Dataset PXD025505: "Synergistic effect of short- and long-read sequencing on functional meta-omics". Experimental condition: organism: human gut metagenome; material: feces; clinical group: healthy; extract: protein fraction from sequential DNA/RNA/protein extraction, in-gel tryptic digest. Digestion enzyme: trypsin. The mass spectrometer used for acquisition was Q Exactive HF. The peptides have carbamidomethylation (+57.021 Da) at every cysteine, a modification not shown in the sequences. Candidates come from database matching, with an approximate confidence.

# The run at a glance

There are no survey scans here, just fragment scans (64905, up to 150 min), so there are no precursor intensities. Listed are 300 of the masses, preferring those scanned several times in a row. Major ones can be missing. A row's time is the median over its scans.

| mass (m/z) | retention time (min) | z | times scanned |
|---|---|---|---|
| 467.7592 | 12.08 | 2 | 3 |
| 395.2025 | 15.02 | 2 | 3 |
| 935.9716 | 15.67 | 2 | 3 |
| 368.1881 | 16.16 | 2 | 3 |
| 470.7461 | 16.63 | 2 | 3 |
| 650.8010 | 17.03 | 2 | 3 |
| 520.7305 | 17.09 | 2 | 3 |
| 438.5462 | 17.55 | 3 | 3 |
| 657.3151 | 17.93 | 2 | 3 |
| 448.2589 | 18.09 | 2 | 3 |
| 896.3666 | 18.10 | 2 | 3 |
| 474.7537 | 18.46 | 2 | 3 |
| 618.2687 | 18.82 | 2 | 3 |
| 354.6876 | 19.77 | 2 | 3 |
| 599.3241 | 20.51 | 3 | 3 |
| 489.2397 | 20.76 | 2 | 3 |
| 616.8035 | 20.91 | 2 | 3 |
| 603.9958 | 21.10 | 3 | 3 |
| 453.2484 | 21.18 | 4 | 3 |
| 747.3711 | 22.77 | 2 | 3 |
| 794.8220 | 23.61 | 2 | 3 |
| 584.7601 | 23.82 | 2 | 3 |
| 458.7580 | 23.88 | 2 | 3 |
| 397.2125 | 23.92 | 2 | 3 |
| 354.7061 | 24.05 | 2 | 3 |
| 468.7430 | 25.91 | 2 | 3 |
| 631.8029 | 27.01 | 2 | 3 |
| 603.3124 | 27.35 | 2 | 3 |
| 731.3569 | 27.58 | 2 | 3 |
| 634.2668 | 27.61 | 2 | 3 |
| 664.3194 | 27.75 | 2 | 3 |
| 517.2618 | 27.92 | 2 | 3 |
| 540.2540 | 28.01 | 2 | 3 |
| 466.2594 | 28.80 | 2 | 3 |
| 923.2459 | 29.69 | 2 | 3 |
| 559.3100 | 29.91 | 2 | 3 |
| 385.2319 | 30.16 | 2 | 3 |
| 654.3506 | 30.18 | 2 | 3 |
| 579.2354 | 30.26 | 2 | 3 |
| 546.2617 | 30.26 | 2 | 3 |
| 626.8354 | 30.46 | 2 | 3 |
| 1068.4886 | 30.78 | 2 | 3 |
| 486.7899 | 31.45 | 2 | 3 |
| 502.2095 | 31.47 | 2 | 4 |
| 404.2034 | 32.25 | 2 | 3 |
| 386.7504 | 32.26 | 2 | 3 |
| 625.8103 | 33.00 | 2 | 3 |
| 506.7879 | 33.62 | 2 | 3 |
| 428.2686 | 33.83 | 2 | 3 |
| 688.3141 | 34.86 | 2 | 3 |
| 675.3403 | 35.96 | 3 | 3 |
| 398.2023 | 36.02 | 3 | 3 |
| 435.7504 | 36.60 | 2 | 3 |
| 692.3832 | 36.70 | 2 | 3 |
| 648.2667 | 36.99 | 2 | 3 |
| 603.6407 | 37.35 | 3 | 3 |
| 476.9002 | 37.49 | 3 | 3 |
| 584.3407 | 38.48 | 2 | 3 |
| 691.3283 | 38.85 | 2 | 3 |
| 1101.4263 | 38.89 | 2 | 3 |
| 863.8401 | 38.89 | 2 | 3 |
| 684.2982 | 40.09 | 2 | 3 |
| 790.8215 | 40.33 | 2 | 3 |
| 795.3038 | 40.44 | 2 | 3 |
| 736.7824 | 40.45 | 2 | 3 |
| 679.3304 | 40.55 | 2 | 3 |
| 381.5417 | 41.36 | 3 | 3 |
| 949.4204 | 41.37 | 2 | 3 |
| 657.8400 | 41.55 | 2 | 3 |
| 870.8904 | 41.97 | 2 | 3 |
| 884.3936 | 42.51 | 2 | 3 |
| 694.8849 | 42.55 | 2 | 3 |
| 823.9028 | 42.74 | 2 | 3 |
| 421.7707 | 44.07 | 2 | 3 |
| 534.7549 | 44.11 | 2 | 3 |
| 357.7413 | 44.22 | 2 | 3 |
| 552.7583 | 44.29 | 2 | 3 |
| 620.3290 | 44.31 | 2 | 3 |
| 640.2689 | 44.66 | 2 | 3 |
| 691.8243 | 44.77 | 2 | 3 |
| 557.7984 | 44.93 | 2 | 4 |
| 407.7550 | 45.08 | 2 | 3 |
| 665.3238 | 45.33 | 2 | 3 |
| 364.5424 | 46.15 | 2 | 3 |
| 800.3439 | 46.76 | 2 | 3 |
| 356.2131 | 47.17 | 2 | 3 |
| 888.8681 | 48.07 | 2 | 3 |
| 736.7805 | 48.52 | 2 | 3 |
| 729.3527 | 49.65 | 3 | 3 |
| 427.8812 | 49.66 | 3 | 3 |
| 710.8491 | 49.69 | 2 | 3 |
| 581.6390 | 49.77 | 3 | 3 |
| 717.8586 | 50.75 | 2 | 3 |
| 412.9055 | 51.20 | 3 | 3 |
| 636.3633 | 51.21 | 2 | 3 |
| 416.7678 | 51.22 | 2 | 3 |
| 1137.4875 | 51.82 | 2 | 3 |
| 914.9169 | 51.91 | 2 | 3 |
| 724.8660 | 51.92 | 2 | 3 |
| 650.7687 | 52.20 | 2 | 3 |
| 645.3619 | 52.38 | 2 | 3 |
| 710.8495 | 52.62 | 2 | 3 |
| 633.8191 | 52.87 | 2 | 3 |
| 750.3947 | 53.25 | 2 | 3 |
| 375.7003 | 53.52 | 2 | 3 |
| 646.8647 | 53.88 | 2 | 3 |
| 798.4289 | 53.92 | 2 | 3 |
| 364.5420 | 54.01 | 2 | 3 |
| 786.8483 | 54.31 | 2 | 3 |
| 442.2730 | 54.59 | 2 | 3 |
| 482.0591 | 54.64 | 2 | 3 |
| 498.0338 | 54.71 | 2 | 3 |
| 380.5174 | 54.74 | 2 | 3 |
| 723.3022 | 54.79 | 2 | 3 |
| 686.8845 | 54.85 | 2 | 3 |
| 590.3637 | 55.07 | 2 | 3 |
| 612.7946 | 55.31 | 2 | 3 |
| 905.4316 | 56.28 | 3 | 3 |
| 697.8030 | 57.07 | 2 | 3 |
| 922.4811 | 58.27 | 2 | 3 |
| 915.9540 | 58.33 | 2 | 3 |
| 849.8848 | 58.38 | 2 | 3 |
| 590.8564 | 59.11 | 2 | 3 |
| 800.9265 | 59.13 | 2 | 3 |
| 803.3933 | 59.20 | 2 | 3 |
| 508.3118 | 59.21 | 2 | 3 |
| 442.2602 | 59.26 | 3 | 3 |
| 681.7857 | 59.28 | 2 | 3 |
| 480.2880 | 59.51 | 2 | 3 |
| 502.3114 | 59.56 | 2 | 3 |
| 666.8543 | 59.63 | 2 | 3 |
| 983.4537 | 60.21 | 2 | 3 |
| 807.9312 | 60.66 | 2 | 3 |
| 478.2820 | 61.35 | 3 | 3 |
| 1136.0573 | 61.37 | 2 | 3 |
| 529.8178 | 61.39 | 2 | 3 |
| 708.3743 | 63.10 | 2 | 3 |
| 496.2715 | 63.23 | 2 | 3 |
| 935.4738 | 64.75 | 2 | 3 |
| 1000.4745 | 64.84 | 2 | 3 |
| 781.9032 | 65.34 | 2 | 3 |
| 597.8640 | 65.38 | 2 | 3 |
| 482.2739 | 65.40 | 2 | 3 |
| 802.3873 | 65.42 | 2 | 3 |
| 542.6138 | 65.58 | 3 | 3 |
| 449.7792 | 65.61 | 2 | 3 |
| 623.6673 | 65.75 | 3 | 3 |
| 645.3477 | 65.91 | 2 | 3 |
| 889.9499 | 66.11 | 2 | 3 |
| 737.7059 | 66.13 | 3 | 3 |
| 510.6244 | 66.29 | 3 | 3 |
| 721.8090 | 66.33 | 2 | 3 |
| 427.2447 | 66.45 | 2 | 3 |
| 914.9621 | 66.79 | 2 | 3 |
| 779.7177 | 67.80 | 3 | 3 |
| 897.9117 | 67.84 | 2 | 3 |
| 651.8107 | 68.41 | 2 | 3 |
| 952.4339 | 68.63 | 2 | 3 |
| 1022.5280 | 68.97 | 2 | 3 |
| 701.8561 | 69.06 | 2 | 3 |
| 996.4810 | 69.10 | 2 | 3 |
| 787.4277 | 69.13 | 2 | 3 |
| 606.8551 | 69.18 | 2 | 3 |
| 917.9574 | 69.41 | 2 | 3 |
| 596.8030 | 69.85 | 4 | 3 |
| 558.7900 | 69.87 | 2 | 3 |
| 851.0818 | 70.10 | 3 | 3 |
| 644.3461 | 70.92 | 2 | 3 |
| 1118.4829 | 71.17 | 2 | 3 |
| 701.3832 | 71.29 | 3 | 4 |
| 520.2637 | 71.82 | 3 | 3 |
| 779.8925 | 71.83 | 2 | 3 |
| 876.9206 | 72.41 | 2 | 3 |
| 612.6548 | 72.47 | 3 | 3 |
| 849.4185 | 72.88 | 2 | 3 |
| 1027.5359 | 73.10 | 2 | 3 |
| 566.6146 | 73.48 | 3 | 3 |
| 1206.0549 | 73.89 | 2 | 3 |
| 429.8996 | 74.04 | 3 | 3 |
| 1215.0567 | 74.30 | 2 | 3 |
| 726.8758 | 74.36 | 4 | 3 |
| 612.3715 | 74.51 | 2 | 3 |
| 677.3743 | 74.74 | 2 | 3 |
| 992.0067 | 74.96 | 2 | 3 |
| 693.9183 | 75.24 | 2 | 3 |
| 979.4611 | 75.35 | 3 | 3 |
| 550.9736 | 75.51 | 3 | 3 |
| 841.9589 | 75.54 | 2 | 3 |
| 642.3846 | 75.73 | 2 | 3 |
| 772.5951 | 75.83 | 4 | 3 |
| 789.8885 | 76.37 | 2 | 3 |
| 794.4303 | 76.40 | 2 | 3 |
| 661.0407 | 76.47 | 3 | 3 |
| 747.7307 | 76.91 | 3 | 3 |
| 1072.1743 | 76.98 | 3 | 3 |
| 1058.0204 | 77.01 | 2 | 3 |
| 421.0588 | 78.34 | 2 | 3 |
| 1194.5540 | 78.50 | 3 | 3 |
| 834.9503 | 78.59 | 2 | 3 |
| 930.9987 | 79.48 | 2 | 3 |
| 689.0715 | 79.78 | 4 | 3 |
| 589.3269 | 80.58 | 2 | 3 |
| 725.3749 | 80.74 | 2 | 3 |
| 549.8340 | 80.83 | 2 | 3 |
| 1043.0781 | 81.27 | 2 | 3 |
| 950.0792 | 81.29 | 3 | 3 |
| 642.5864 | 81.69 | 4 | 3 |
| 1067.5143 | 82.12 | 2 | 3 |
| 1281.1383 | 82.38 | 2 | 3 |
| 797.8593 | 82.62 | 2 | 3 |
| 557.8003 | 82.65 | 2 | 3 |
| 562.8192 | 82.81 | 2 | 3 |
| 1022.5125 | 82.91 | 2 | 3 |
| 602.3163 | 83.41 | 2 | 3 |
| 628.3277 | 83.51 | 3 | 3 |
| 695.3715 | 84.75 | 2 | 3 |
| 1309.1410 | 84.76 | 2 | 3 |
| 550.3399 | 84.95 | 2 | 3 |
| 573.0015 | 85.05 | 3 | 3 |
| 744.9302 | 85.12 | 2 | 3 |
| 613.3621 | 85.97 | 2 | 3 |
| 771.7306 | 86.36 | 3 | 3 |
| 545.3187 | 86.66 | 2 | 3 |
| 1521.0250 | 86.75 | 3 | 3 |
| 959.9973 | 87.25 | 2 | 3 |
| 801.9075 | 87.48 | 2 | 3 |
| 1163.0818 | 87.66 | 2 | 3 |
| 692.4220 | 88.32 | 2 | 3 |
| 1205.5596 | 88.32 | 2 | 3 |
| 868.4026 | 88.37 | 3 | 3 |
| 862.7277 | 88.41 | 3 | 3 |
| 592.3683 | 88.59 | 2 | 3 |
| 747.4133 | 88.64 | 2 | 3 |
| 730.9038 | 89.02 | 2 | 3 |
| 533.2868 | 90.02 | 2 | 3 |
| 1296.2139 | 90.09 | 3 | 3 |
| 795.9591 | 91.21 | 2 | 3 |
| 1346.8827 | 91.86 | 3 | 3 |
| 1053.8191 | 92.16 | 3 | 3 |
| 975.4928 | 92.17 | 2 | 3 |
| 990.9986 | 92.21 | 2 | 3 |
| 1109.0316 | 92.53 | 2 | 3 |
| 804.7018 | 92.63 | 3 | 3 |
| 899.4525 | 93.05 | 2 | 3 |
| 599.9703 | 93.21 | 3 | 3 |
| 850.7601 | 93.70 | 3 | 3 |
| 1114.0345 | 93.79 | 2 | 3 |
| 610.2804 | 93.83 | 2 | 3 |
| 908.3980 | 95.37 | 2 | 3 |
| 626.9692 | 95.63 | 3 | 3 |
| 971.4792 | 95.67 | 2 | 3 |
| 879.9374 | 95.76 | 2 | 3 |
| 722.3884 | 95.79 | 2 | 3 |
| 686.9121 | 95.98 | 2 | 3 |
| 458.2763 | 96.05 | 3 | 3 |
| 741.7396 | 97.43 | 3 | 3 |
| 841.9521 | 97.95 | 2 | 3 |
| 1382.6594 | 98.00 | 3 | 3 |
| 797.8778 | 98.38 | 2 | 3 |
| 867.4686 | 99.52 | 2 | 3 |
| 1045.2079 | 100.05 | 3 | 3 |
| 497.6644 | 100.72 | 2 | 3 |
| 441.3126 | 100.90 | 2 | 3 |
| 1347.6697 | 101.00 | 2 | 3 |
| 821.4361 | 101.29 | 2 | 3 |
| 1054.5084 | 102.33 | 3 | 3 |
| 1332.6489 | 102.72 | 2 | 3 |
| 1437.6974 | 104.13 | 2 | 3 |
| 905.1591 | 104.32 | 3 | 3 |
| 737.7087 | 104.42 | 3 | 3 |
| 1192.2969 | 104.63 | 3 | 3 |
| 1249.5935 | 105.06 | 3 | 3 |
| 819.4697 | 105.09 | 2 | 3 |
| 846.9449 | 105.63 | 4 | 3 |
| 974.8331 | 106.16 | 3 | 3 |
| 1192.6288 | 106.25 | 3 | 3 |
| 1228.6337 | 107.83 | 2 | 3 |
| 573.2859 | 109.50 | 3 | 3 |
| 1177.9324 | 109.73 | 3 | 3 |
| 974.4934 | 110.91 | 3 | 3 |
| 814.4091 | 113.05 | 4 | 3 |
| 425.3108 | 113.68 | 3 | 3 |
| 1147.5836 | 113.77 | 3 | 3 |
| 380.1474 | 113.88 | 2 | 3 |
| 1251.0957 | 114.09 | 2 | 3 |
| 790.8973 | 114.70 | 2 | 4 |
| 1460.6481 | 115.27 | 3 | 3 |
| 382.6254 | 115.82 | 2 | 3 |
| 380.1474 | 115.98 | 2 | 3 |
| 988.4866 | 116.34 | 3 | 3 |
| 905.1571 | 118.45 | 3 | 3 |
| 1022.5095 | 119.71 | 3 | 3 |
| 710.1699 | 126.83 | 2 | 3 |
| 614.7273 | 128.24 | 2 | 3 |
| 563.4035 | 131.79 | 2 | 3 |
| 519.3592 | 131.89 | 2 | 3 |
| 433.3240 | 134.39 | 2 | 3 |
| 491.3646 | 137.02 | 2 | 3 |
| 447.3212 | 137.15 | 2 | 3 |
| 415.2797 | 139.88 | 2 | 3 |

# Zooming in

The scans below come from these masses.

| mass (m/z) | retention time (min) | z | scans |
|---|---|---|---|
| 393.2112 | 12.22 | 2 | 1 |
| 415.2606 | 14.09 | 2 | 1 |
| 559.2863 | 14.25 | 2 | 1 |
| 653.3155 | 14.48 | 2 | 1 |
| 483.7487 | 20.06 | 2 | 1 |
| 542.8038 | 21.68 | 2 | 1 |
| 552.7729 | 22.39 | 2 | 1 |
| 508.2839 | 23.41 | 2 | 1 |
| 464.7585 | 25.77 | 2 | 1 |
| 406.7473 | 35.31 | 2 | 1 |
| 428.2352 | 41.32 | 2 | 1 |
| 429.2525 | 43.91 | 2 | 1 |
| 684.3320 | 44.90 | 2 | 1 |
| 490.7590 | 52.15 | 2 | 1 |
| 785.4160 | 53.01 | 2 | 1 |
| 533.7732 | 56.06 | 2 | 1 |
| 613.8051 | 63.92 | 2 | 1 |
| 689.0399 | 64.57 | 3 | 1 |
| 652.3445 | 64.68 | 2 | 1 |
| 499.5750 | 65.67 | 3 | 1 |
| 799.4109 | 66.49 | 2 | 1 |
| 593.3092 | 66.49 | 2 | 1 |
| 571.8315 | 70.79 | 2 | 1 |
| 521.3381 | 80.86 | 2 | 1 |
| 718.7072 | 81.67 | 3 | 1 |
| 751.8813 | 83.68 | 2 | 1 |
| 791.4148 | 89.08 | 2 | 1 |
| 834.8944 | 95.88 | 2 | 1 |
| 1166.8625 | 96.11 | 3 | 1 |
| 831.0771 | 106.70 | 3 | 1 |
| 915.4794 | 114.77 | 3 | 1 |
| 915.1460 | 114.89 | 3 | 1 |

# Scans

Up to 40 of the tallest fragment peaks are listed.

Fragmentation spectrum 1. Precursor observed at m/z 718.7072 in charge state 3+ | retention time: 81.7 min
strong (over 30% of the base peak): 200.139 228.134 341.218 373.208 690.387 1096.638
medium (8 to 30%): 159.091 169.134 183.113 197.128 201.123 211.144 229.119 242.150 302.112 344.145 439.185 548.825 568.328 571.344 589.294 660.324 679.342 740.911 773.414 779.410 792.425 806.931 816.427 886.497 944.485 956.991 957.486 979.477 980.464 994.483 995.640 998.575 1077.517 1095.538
Assigned peaks: 571.344 is y5, 998.575 is y9, 568.328 is y10^2 +H, 690.387 is y12^2 +PF, 740.911 is y13^2 +T, 956.991 is y16^2 +DWM, 242.150 is b3 +GAL, 341.218 is y6-18^2, 159.091 is imm W, 957.486 is y16^2 isotope
Best hit: GALDWMTPFHDAIKPVVEK, probable

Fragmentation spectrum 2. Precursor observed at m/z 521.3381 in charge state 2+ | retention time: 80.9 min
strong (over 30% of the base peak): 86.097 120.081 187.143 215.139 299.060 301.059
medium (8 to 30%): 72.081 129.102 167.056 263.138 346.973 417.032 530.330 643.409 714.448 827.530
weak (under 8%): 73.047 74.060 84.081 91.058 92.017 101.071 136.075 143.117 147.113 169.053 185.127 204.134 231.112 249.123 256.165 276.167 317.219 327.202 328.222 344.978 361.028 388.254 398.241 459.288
Assigned peaks: 147.113 is y1 +K, 204.134 is y2 +G, 317.219 is y3 +L, 388.254 is y4 +A, 459.288 is y5 +A, 530.330 is y6 +A, 643.409 is y7 +L, 714.448 is y8 +A, 827.530 is y9 +L, 215.139 is b2 +TL, 328.222 is b3 +L, 129.102 is y1-18, 74.060 is a1, 187.143 is a2, 185.127 is LA internal, 256.165 is ALA internal, 327.202 is ALAA internal, 84.081 is imm K-17, 86.097 is imm L/I
Best hit: TLLALAAALGK, confident

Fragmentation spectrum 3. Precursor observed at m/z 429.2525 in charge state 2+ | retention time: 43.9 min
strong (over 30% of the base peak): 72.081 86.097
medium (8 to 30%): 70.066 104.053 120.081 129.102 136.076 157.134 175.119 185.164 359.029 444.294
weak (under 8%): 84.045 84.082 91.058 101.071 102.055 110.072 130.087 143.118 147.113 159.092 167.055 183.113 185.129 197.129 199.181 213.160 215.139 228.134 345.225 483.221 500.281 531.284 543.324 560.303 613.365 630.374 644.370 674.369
Assigned peaks: 175.119 is y1 +R, 345.225 is y3 +AV, 444.294 is y4 +V, 630.374 is y5 +W, 228.134 is b3 +GAV, 101.071 is a2, 72.081 is imm V, 159.092 is imm W
Best hit: GAVWVAVR, confident

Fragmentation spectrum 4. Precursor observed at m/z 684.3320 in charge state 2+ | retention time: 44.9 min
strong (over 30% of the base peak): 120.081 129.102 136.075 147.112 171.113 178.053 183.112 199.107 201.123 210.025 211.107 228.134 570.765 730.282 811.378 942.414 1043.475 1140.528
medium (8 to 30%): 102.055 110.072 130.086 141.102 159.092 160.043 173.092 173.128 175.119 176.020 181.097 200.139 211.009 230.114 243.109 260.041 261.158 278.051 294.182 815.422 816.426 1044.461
Assigned peaks: 147.112 is y1 +K, 294.182 is y2 +F, 811.378 is y7, 942.414 is y8 +M, 1043.475 is y9 +T, 1140.528 is y10 +P, 570.765 is y10^2, 228.134 is b2 +LN, 129.102 is y1-18, 130.086 is y1-17, 211.107 is b2-17, 200.139 is a2, 102.055 is imm E, 120.081 is imm F
Best hit: LNPTMGTTEEFK, confident

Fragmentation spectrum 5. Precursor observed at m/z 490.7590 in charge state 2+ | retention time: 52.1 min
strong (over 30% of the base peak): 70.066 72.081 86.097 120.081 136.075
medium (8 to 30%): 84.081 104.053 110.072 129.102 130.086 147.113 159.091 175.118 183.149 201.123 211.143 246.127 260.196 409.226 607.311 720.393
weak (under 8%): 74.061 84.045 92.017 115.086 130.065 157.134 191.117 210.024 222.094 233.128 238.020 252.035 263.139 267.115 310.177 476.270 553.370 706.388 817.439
Assigned peaks: 147.113 is y1 +K, 260.196 is y2 +L, 476.270 is y4 +SE, 607.311 is y5 +M, 720.393 is y6 +L, 817.439 is y7 +P, 409.226 is y7^2, 129.102 is y1-18, 130.086 is y1-17, 233.128 is a2, 183.149 is PL-28 internal, 211.143 is PL internal, 70.066 is imm P, 84.045 is imm E-18, 84.081 is imm K-17, 86.097 is imm L/I, 104.053 is imm M, 136.075 is imm Y
Best hit: YPLMSELK, confident

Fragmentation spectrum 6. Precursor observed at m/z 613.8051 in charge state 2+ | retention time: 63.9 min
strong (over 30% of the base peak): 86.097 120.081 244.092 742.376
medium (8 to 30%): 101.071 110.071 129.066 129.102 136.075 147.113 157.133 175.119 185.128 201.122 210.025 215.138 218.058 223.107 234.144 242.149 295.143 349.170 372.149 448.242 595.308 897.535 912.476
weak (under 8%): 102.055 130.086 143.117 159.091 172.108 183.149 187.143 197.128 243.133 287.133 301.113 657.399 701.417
Assigned peaks: 147.113 is y1 +K, 234.144 is y2 +S, 349.170 is y3 +D, 448.242 is y4 +V, 595.308 is y5 +F, 742.376 is y6 +F, 912.476 is y8 +GI, 129.066 is b2 +AG, 244.092 is b3 +D, 372.149 is b5 +AG, 129.102 is y1-18, 130.086 is y1-17, 101.071 is a2, 242.149 is AGI internal, 295.143 is FF internal, 301.113 is GDAG internal, 86.097 is imm L/I, 120.081 is imm F
Best hit: AGDAGIFFVDSK, confident

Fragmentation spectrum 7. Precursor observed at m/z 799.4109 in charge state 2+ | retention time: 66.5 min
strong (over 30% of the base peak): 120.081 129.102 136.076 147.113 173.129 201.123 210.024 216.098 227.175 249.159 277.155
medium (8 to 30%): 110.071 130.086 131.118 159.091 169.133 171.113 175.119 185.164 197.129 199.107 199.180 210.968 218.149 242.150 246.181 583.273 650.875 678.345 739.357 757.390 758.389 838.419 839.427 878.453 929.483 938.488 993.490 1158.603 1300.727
Assigned peaks: 147.113 is y1 +K, 218.149 is y2 +A, 678.345 is y6, 993.490 is y9 +DTV, 277.155 is b2 +LY, 129.102 is y1-18, 130.086 is y1-17, 201.123 is y2-17, 249.159 is a2, 136.076 is imm Y
Best hit: LYTNLDTVM(+15.99)EAIAK, probable

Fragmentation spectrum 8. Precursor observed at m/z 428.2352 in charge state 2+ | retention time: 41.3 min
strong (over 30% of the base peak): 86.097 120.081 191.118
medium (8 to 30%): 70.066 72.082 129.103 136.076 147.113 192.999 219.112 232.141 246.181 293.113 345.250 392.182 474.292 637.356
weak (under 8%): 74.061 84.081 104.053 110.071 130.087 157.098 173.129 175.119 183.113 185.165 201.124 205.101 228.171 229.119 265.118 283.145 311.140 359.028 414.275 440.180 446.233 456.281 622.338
Assigned peaks: 147.113 is y1 +K, 246.181 is y2 +V, 345.250 is y3 +V, 474.292 is y4 +E, 637.356 is y5 +Y, 219.112 is b2 +AF, 129.103 is y1-18, 130.087 is y1-17, 228.171 is y2-18, 456.281 is y4-18, 191.118 is a2, 201.124 is EV-28 internal, 229.119 is EV internal, 265.118 is YE-28 internal, 283.145 is FY-28 internal, 293.113 is YE internal, 311.140 is FY internal, 392.182 is YEV internal, 440.180 is FYE internal, 72.082 is imm V, 84.081 is imm K-17, 120.081 is imm F, 136.076 is imm Y
Best hit: AFYEVVK, confident

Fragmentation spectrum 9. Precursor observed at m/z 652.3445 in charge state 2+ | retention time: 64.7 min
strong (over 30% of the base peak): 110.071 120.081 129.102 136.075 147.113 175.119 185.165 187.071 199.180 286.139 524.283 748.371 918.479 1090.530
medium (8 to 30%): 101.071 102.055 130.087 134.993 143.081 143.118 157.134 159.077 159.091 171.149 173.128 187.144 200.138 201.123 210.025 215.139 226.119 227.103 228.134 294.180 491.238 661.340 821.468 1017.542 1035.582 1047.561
Assigned peaks: 175.119 is y1 +R, 491.238 is y5, 661.340 is y7 +GL, 748.371 is y8 +S, 918.479 is y10 +GI, 1017.542 is y11 +V, 187.071 is b2 +GE, 286.139 is b3 +V, 159.077 is a2, 102.055 is imm E
Best hit: GEVVGISGLMGAGR as its M+1 isotope, confident

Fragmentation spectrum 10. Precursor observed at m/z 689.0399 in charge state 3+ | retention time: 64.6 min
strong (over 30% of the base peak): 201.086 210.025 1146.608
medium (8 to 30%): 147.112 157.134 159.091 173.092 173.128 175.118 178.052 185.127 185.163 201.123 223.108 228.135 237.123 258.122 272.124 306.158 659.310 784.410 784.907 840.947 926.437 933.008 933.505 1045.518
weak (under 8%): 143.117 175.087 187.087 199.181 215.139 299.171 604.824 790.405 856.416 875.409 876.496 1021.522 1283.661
Assigned peaks: 147.112 is y1 +K, 1146.608 is y9, 1283.661 is y10 +H, 784.410 is y13^2 +NVA, 840.947 is y14^2 +I, 933.008 is y16^2 +AL, 201.086 is b2 +AE, 272.124 is b3 +A, 173.092 is a2, 784.907 is y13^2 isotope, 933.505 is y16^2 isotope
Best hit: AEALINVAHPDFREELIK, possible; or AEAIINVAHPDFREELIK, possible
Leucine and isoleucine cannot be told apart here.

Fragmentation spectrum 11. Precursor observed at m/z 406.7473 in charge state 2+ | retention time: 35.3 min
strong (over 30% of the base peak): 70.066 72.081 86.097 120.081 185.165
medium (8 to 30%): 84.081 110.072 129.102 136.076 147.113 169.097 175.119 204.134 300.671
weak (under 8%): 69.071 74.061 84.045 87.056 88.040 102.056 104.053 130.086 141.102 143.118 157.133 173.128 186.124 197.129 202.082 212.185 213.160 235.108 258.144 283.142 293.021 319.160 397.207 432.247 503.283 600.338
Assigned peaks: none made
Best hit: no confident match

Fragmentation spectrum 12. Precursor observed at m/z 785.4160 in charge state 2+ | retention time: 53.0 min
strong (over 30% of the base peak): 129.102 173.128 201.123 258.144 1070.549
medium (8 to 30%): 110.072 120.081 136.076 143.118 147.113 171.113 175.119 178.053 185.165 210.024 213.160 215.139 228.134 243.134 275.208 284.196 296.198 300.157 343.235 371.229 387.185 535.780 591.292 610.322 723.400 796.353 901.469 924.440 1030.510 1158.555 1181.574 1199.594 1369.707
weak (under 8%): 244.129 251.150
Assigned peaks: 147.113 is y1 +K, 275.208 is y2 +K, 610.322 is y5 +GYD, 723.400 is y6 +L, 1070.549 is y9 +PSY, 535.780 is y9^2, 1199.594 is y10 +E, 1369.707 is y12 +GL, 201.123 is b2 +SL, 258.144 is b3 +G, 371.229 is b4 +L, 129.102 is y1-18, 1181.574 is y10-18, 591.292 is y10-18^2, 173.128 is a2, 343.235 is a4, 143.118 is LG-28 internal, 171.113 is LG internal, 215.139 is LE-28 internal, 243.134 is LE internal, 244.129 is DK internal, 284.196 is LGL internal, 300.157 is GLE internal, 136.076 is imm Y
Best hit: SLGLEPSYLGYDKK, probable

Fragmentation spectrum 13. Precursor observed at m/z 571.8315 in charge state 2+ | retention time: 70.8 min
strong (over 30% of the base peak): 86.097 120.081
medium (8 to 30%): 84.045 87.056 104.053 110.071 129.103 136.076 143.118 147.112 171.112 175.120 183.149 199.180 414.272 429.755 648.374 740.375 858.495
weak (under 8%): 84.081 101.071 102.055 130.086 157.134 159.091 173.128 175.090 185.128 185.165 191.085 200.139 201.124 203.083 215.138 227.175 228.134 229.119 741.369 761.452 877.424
Assigned peaks: 147.112 is y1 +K, 414.272 is y4 +PGL, 648.374 is y6 +SF, 761.452 is y7 +I, 858.495 is y8 +P, 429.755 is y8^2, 171.112 is b2 +GI, 129.103 is y1-18, 130.086 is y1-17, 143.118 is a2, 173.128 is IS-28 internal, 200.139 is IN-28 internal, 201.124 is IS internal, 228.134 is IN internal, 84.081 is imm K-17, 86.097 is imm L/I, 87.056 is imm N, 120.081 is imm F
Best hit: GINPISFPGLK, probable

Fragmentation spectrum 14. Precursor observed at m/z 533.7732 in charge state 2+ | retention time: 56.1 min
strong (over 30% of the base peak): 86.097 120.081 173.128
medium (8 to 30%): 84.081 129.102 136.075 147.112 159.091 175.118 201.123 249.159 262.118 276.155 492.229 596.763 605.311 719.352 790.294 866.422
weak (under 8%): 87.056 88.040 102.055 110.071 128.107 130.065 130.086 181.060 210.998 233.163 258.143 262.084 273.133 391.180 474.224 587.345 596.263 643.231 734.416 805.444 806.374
Assigned peaks: 147.112 is y1 +K, 276.155 is y2 +E, 391.180 is y3 +D, 492.229 is y4 +T, 605.311 is y5 +L, 719.352 is y6 +N, 866.422 is y7 +F, 201.123 is b2 +SI, 129.102 is y1-18, 130.086 is y1-17, 258.143 is y2-18, 173.128 is a2, 262.118 is FN internal, 84.081 is imm K-17, 86.097 is imm L/I, 87.056 is imm N, 88.040 is imm D, 102.055 is imm E, 120.081 is imm F
Best hit: SIFNLTDEK, confident

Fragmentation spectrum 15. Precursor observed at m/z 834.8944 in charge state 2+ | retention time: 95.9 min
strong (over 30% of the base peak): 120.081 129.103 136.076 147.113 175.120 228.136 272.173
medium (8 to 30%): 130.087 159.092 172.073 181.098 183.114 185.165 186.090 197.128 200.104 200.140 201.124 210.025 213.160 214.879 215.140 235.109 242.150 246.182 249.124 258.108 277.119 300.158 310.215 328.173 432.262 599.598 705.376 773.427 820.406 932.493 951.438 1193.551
Assigned peaks: 147.113 is y1 +K, 246.182 is y2 +V, 432.262 is y3 +W, 705.376 is y5 +CI, 820.406 is y6 +D, 951.438 is y7 +M, 277.119 is b2 +EF, 129.103 is y1-18, 130.087 is y1-17, 249.124 is a2, 120.081 is imm F, 159.092 is imm W
Best hit: EFAQELMDCIWVK, confident

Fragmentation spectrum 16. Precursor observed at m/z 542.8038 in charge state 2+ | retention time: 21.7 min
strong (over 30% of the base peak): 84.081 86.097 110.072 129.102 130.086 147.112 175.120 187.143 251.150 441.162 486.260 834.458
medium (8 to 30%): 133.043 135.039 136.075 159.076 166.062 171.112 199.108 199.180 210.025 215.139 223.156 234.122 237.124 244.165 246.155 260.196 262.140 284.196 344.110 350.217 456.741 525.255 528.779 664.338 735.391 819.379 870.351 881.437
Assigned peaks: 147.112 is y1 +K, 262.140 is y2 +D, 664.338 is y6, 735.391 is y7 +A, 834.458 is y8 +V, 486.260 is y9^2 +H, 251.150 is b2 +LH, 350.217 is b3 +V, 129.102 is y1-18, 130.086 is y1-17, 223.156 is a2, 159.076 is AS internal, 171.112 is VA internal, 187.143 is TI-28 internal, 215.139 is TI internal, 84.081 is imm K-17, 86.097 is imm L/I, 110.072 is imm H
Best hit: LHVASTTIDK, confident

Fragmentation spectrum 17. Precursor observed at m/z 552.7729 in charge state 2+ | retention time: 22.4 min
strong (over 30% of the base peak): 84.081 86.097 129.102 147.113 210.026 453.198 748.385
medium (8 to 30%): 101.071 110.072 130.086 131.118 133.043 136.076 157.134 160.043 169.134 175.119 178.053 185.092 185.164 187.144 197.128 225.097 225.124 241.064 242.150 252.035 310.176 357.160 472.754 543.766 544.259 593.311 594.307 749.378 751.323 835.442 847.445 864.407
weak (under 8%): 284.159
Assigned peaks: 147.113 is y1 +K, 748.385 is y7, 847.445 is y8 +V, 472.754 is y9^2 +P, 357.160 is b3 +CPV, 129.102 is y1-18, 130.086 is y1-17, 133.043 is a1, 543.766 is parent-18^2, 544.259 is parent-17^2, 84.081 is imm K-17, 86.097 is imm L/I, 101.071 is imm Q
Best hit: CPVGTSQLDK, possible; or CPVGTSQIDK, possible
Leucine and isoleucine cannot be told apart here.

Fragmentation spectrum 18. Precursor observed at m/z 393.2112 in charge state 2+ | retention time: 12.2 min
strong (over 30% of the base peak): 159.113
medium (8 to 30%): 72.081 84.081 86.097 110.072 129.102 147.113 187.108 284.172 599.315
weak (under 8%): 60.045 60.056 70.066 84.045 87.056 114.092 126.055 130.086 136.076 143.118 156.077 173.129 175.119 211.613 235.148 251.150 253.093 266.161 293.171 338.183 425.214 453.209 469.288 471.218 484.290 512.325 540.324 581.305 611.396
Assigned peaks: 147.113 is y1 +K, 284.172 is y2 +H, 484.290 is y4 +SI, 599.315 is y5 +D, 187.108 is b2 +SV, 129.102 is y1-18, 130.086 is y1-17, 266.161 is y2-18, 581.305 is y5-18, 60.045 is a1, 159.113 is a2, 251.150 is IH internal, 338.183 is SIH internal, 453.209 is DSIH internal, 72.081 is imm V, 84.081 is imm K-17, 86.097 is imm L/I, 110.072 is imm H
Best hit: SVDSIHK, confident

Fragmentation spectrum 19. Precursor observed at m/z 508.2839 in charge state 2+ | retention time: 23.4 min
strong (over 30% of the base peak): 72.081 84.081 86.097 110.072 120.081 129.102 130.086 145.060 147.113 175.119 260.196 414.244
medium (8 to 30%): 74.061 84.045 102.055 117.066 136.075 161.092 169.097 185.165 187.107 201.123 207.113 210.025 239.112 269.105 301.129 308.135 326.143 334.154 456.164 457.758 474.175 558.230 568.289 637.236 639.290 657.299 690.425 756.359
Assigned peaks: 147.113 is y1 +K, 260.196 is y2 +L, 690.425 is y6, 414.244 is y7^2 +H, 457.758 is y8^2 +S, 326.143 is b3 +TSH, 558.230 is b5 +MT, 657.299 is b6 +V, 756.359 is b7 +V, 129.102 is y1-18, 130.086 is y1-17, 308.135 is b3-18, 639.290 is b6-18, 74.061 is a1, 161.092 is a2, 201.123 is TV internal, 269.105 is HM internal, 72.081 is imm V, 84.081 is imm K-17, 86.097 is imm L/I, 110.072 is imm H
Best hit: TSHMTVVLK, confident

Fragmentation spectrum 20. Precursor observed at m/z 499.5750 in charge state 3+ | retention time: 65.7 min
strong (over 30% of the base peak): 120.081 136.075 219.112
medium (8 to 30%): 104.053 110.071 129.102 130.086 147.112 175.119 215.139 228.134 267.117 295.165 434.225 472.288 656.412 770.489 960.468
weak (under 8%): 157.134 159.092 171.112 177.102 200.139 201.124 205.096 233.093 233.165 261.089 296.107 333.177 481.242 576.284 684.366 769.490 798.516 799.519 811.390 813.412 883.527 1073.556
Assigned peaks: 147.112 is y1 +K, 333.177 is y3 +GE, 434.225 is y4 +T, 684.366 is y6 +HI, 813.412 is y7 +E, 960.468 is y8 +F, 1073.556 is y9 +L, 129.102 is y1-18, 130.086 is y1-17, 267.117 is a2, 215.139 is IT internal, 233.093 is ME-28 internal, 261.089 is ME internal, 481.242 is EHIT internal, 104.053 is imm M, 110.071 is imm H, 120.081 is imm F, 136.075 is imm Y
Best hit: YMELFEHITGEK, confident

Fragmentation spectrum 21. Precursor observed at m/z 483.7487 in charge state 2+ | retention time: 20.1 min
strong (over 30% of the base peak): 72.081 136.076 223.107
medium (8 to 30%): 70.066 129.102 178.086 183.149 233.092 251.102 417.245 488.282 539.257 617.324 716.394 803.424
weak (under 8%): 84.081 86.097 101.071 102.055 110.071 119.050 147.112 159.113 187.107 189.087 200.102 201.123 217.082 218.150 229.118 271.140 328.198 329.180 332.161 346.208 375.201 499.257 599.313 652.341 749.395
Assigned peaks: 147.112 is y1 +K, 218.150 is y2 +A, 346.208 is y3 +Q, 417.245 is y4 +A, 488.282 is y5 +A, 617.324 is y6 +E, 716.394 is y7 +V, 803.424 is y8 +S, 251.102 is b2 +YS, 129.102 is y1-18, 201.123 is y2-17, 328.198 is y3-18, 329.180 is y3-17, 599.313 is y6-18, 233.092 is b2-18, 332.161 is b3-18, 223.107 is a2, 159.113 is SV-28 internal, 187.107 is SV internal, 200.102 is AQ internal, 229.118 is VE internal, 271.140 is AAQ internal, 72.081 is imm V, 84.081 is imm K-17, 101.071 is imm Q, 102.055 is imm E, 136.076 is imm Y
Best hit: YSVEAAQAK, confident

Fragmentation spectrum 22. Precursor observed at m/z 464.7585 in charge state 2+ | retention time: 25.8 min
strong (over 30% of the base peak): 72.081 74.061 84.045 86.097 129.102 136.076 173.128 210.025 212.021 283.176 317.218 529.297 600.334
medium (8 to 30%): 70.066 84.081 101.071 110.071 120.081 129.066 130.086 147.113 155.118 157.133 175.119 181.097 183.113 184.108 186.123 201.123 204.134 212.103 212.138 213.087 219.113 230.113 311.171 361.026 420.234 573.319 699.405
Assigned peaks: 147.113 is y1 +K, 204.134 is y2 +G, 317.218 is y3 +L, 529.297 is y5 +PD, 600.334 is y6 +A, 699.405 is y7 +V, 129.066 is b2 +AG, 230.113 is b3 +T, 129.102 is y1-18, 130.086 is y1-17, 186.123 is y2-18, 420.234 is y9-18^2, 212.103 is b3-18, 311.171 is b4-18, 101.071 is a2, 173.128 is TV-28 internal, 183.113 is TV-18 internal, 201.123 is TV internal, 213.087 is PD internal, 70.066 is imm P, 72.081 is imm V, 74.061 is imm T, 84.081 is imm K-17, 86.097 is imm L/I
Best hit: AGTVAPDLGK, confident

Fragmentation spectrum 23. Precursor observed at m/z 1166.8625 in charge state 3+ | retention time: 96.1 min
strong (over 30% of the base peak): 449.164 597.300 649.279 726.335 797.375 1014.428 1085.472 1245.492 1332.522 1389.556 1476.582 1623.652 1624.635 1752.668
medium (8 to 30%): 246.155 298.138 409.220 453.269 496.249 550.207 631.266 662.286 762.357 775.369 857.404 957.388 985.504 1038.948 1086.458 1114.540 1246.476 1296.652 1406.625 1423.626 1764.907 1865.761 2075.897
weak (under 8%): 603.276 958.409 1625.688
Assigned peaks: 246.155 is y2 +AR, 409.220 is y3 +Y, 496.249 is y4 +S, 597.300 is y5 +T, 726.335 is y6 +E, 797.375 is y7 +A, 957.388 is y8 +C, 1014.428 is y9 +G, 1085.472 is y10 +A, 1245.492 is y11 +C, 1332.522 is y12 +S, 1389.556 is y13 +G, 1476.582 is y14 +S, 1623.652 is y15 +F, 1752.668 is y16 +E, 1865.761 is y17 +L, 2075.897 is y19 +PL, 449.164 is b4, 550.207 is b5 +T, 649.279 is b6 +V, 762.357 is b7 +I, 1423.626 is b13, 631.266 is b6-18, 1406.625 is b13-17, 453.269 is PLLE internal
Best hit: FADDTVIGSQFNQPLLEFSGSCAGCAETSYAR, confident

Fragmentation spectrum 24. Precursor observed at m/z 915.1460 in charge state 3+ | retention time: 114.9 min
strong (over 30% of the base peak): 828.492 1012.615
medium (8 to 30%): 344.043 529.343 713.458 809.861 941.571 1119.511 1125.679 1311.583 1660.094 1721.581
Assigned peaks: 529.343 is y4, 713.458 is y6 +IA, 828.492 is y7 +D, 941.571 is y8 +L, 1012.615 is y9 +A, 1125.679 is y10 +I, 1119.511 is b10
Best hit: IPTDIYESAEEGANQIALDIAQLIR, probable

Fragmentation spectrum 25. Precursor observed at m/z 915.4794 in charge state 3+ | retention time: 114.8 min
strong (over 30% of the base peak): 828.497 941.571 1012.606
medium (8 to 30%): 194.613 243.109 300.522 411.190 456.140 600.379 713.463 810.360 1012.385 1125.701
Assigned peaks: 600.379 is y5, 713.463 is y6 +I, 828.497 is y7 +D, 941.571 is y8 +L, 1012.606 is y9 +A, 1125.701 is y10 +I, 243.109 is NQ internal
Best hit: IPTDIYESAEEGANQIALDIAQLIR as its M+1 isotope, probable

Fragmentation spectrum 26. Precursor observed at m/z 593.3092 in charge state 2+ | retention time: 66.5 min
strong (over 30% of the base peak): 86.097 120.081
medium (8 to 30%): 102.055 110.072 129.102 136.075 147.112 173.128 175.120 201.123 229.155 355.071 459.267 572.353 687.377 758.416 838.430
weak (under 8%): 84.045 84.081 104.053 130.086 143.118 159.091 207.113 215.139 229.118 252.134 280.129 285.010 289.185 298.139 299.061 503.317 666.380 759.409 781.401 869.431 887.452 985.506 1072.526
Assigned peaks: 147.112 is y1 +K, 289.185 is y3 +AA, 503.317 is y5 +TL, 666.380 is y6 +Y, 781.401 is y7 +D, 838.430 is y8 +G, 985.506 is y9 +F, 1072.526 is y10 +S, 201.123 is b2 +LS, 129.102 is y1-18, 130.086 is y1-17, 173.128 is a2, 215.139 is TL internal, 84.081 is imm K-17, 86.097 is imm L/I, 120.081 is imm F, 136.075 is imm Y
Best hit: LSFGDYTLAAK, confident

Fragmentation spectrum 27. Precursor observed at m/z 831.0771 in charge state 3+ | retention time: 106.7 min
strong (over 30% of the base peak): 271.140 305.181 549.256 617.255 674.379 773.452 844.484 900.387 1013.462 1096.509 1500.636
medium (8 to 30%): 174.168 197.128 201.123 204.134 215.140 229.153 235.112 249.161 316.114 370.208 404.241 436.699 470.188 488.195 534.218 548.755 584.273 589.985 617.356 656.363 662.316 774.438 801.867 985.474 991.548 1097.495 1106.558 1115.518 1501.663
Assigned peaks: none made
Best hit: no reliable match

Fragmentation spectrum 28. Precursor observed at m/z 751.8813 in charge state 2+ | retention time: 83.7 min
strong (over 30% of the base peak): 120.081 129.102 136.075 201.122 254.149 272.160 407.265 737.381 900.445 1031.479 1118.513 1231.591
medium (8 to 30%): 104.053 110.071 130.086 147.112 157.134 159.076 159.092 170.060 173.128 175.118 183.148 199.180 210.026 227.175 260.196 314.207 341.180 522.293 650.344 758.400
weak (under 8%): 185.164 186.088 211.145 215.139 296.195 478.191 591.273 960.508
Assigned peaks: 147.112 is y1 +K, 260.196 is y2 +I, 407.265 is y3 +F, 522.293 is y4 +D, 650.344 is y6 +GA, 737.381 is y7 +S, 900.445 is y8 +Y, 1031.479 is y9 +M, 1118.513 is y10 +S, 1231.591 is y11 +L, 159.076 is b2 +AS, 272.160 is b3 +I, 129.102 is y1-18, 130.086 is y1-17, 254.149 is b3-18, 173.128 is SI-28 internal, 199.180 is IL-28 internal, 201.122 is SI internal, 227.175 is IL internal, 296.195 is SIL-18 internal, 314.207 is SIL internal, 104.053 is imm M, 120.081 is imm F, 136.075 is imm Y
Best hit: ASILSMYSGADFIK, confident

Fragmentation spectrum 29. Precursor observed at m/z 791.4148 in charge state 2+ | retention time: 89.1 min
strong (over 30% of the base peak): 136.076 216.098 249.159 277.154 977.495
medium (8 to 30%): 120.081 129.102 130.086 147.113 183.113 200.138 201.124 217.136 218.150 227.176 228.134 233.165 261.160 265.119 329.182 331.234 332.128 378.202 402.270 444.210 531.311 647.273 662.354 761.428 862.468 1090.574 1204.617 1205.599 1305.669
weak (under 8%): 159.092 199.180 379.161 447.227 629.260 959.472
Compared with scan 7, this peptide measures about 15.99 Da lighter. The peaks in common include that scan's b2, y1 and y2. Shifted by that mass: that scan's y6 to 662.354, y9 to 977.495.
Assigned peaks: 147.113 is y1 +K, 218.150 is y2 +A, 331.234 is y3 +I, 402.270 is y4 +A, 531.311 is y5 +E, 662.354 is y6 +M, 761.428 is y7 +V, 862.468 is y8 +T, 977.495 is y9 +D, 1090.574 is y10 +L, 1204.617 is y11 +N, 1305.669 is y12 +T, 277.154 is b2 +LY, 378.202 is b3 +T, 129.102 is y1-18, 130.086 is y1-17, 200.138 is y2-18, 201.124 is y2-17, 249.159 is a2, 216.098 is TN internal, 228.134 is NL internal, 265.119 is YT internal, 329.182 is TNL internal, 332.128 is MEA internal, 379.161 is YTN internal, 444.210 is TNLD internal, 136.076 is imm Y
Best hit: LYTNLDTVMEAIAK, confident

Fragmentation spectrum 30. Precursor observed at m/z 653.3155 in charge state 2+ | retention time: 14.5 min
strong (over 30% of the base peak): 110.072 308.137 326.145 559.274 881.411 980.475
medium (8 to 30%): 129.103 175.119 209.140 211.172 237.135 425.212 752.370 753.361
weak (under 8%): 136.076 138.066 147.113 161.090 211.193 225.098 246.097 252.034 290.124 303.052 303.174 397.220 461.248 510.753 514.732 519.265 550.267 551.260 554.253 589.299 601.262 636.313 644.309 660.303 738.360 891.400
Assigned peaks: 175.119 is y1 +R, 461.248 is y4 +TAN, 589.299 is y5 +Q, 752.370 is y6 +Y, 881.411 is y7 +E, 980.475 is y8 +V, 559.274 is y9^2 +H, 326.145 is b3 +TSH, 425.212 is b4 +V, 554.253 is b5 +E, 550.267 is y9-18^2, 308.137 is b3-18, 161.090 is a2, 397.220 is a4, 644.309 is parent-18^2, 209.140 is HV-28 internal, 225.098 is SH internal, 237.135 is HV internal, 110.072 is imm H, 136.076 is imm Y
Best hit: TSHVEYQTANR, confident

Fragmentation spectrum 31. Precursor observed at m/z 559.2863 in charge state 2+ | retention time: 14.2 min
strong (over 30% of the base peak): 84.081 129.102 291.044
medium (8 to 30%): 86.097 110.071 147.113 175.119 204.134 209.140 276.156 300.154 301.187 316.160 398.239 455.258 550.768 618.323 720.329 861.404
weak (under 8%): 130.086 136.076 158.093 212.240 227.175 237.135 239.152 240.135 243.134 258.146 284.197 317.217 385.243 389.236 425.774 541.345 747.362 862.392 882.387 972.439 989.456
Assigned peaks: 147.113 is y1 +K, 204.134 is y2 +G, 301.187 is y3 +P, 398.239 is y4 +P, 455.258 is y5 +G, 618.323 is y6 +Y, 747.362 is y7 +E, 861.404 is y8 +N, 989.456 is y9 +Q, 720.329 is b6, 129.102 is y1-18, 130.086 is y1-17, 972.439 is y9-17, 239.152 is b2-18, 240.135 is b2-17, 550.768 is parent-17^2, 84.081 is imm K-17, 136.076 is imm Y
Best hit: KQNEYGPPGK, confident

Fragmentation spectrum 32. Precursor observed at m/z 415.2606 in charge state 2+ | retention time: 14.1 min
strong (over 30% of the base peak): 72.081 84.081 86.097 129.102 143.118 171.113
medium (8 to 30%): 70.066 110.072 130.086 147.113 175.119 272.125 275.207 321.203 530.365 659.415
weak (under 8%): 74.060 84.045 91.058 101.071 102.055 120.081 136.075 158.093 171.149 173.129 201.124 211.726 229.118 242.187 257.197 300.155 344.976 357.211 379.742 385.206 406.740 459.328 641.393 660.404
Assigned peaks: 147.113 is y1 +K, 275.207 is y2 +K, 459.328 is y4 +AL, 530.365 is y5 +A, 659.415 is y6 +E, 379.742 is y7^2 +V, 171.113 is b2 +AV, 300.155 is b3 +E, 129.102 is y1-18, 130.086 is y1-17, 257.197 is y2-18, 641.393 is y6-18, 321.203 is y6-18^2, 143.118 is a2, 201.124 is VE-28 internal, 229.118 is VE internal, 242.187 is LK internal, 272.125 is EAA internal, 385.206 is EAAL internal, 72.081 is imm V, 84.045 is imm E-18, 84.081 is imm K-17, 86.097 is imm L/I, 102.055 is imm E
Best hit: AVEAALKK, probable

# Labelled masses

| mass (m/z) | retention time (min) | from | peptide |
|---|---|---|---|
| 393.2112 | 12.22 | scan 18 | SVDSIHK |
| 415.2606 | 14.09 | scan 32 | AVEAALKK |
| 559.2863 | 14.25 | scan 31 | KQNEYGPPGK |
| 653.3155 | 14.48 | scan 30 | TSHVEYQTANR |
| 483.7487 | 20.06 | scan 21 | YSVEAAQAK |
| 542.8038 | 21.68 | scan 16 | LHVASTTIDK |
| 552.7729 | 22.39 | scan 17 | CPVGTSQLDK (I or L uncertain) |
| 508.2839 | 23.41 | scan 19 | TSHMTVVLK |
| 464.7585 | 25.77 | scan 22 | AGTVAPDLGK |
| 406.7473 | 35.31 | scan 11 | unassigned |
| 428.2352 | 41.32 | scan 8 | AFYEVVK |
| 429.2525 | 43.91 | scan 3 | GAVWVAVR |
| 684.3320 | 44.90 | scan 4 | LNPTMGTTEEFK |
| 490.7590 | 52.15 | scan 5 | YPLMSELK |
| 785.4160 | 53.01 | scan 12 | SLGLEPSYLGYDKK |
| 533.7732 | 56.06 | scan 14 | SIFNLTDEK |
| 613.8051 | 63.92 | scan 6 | AGDAGIFFVDSK |
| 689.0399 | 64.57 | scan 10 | AEALINVAHPDFREELIK (I or L uncertain) |
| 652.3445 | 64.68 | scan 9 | GEVVGISGLMGAGR as its M+1 isotope |
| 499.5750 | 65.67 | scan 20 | YMELFEHITGEK |
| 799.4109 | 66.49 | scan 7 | LYTNLDTVM(+15.99)EAIAK |
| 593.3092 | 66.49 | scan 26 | LSFGDYTLAAK |
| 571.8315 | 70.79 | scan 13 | GINPISFPGLK |
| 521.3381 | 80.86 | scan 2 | TLLALAAALGK |
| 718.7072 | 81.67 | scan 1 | GALDWMTPFHDAIKPVVEK |
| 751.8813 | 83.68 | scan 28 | ASILSMYSGADFIK |
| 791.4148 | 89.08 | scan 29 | LYTNLDTVMEAIAK |
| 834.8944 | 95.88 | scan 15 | EFAQELMDCIWVK |
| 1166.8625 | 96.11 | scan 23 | FADDTVIGSQFNQPLLEFSGSCAGCAETSYAR |
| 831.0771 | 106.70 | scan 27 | unassigned |
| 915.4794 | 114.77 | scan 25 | IPTDIYESAEEGANQIALDIAQLIR as its M+1 isotope |
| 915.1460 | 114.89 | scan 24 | IPTDIYESAEEGANQIALDIAQLIR |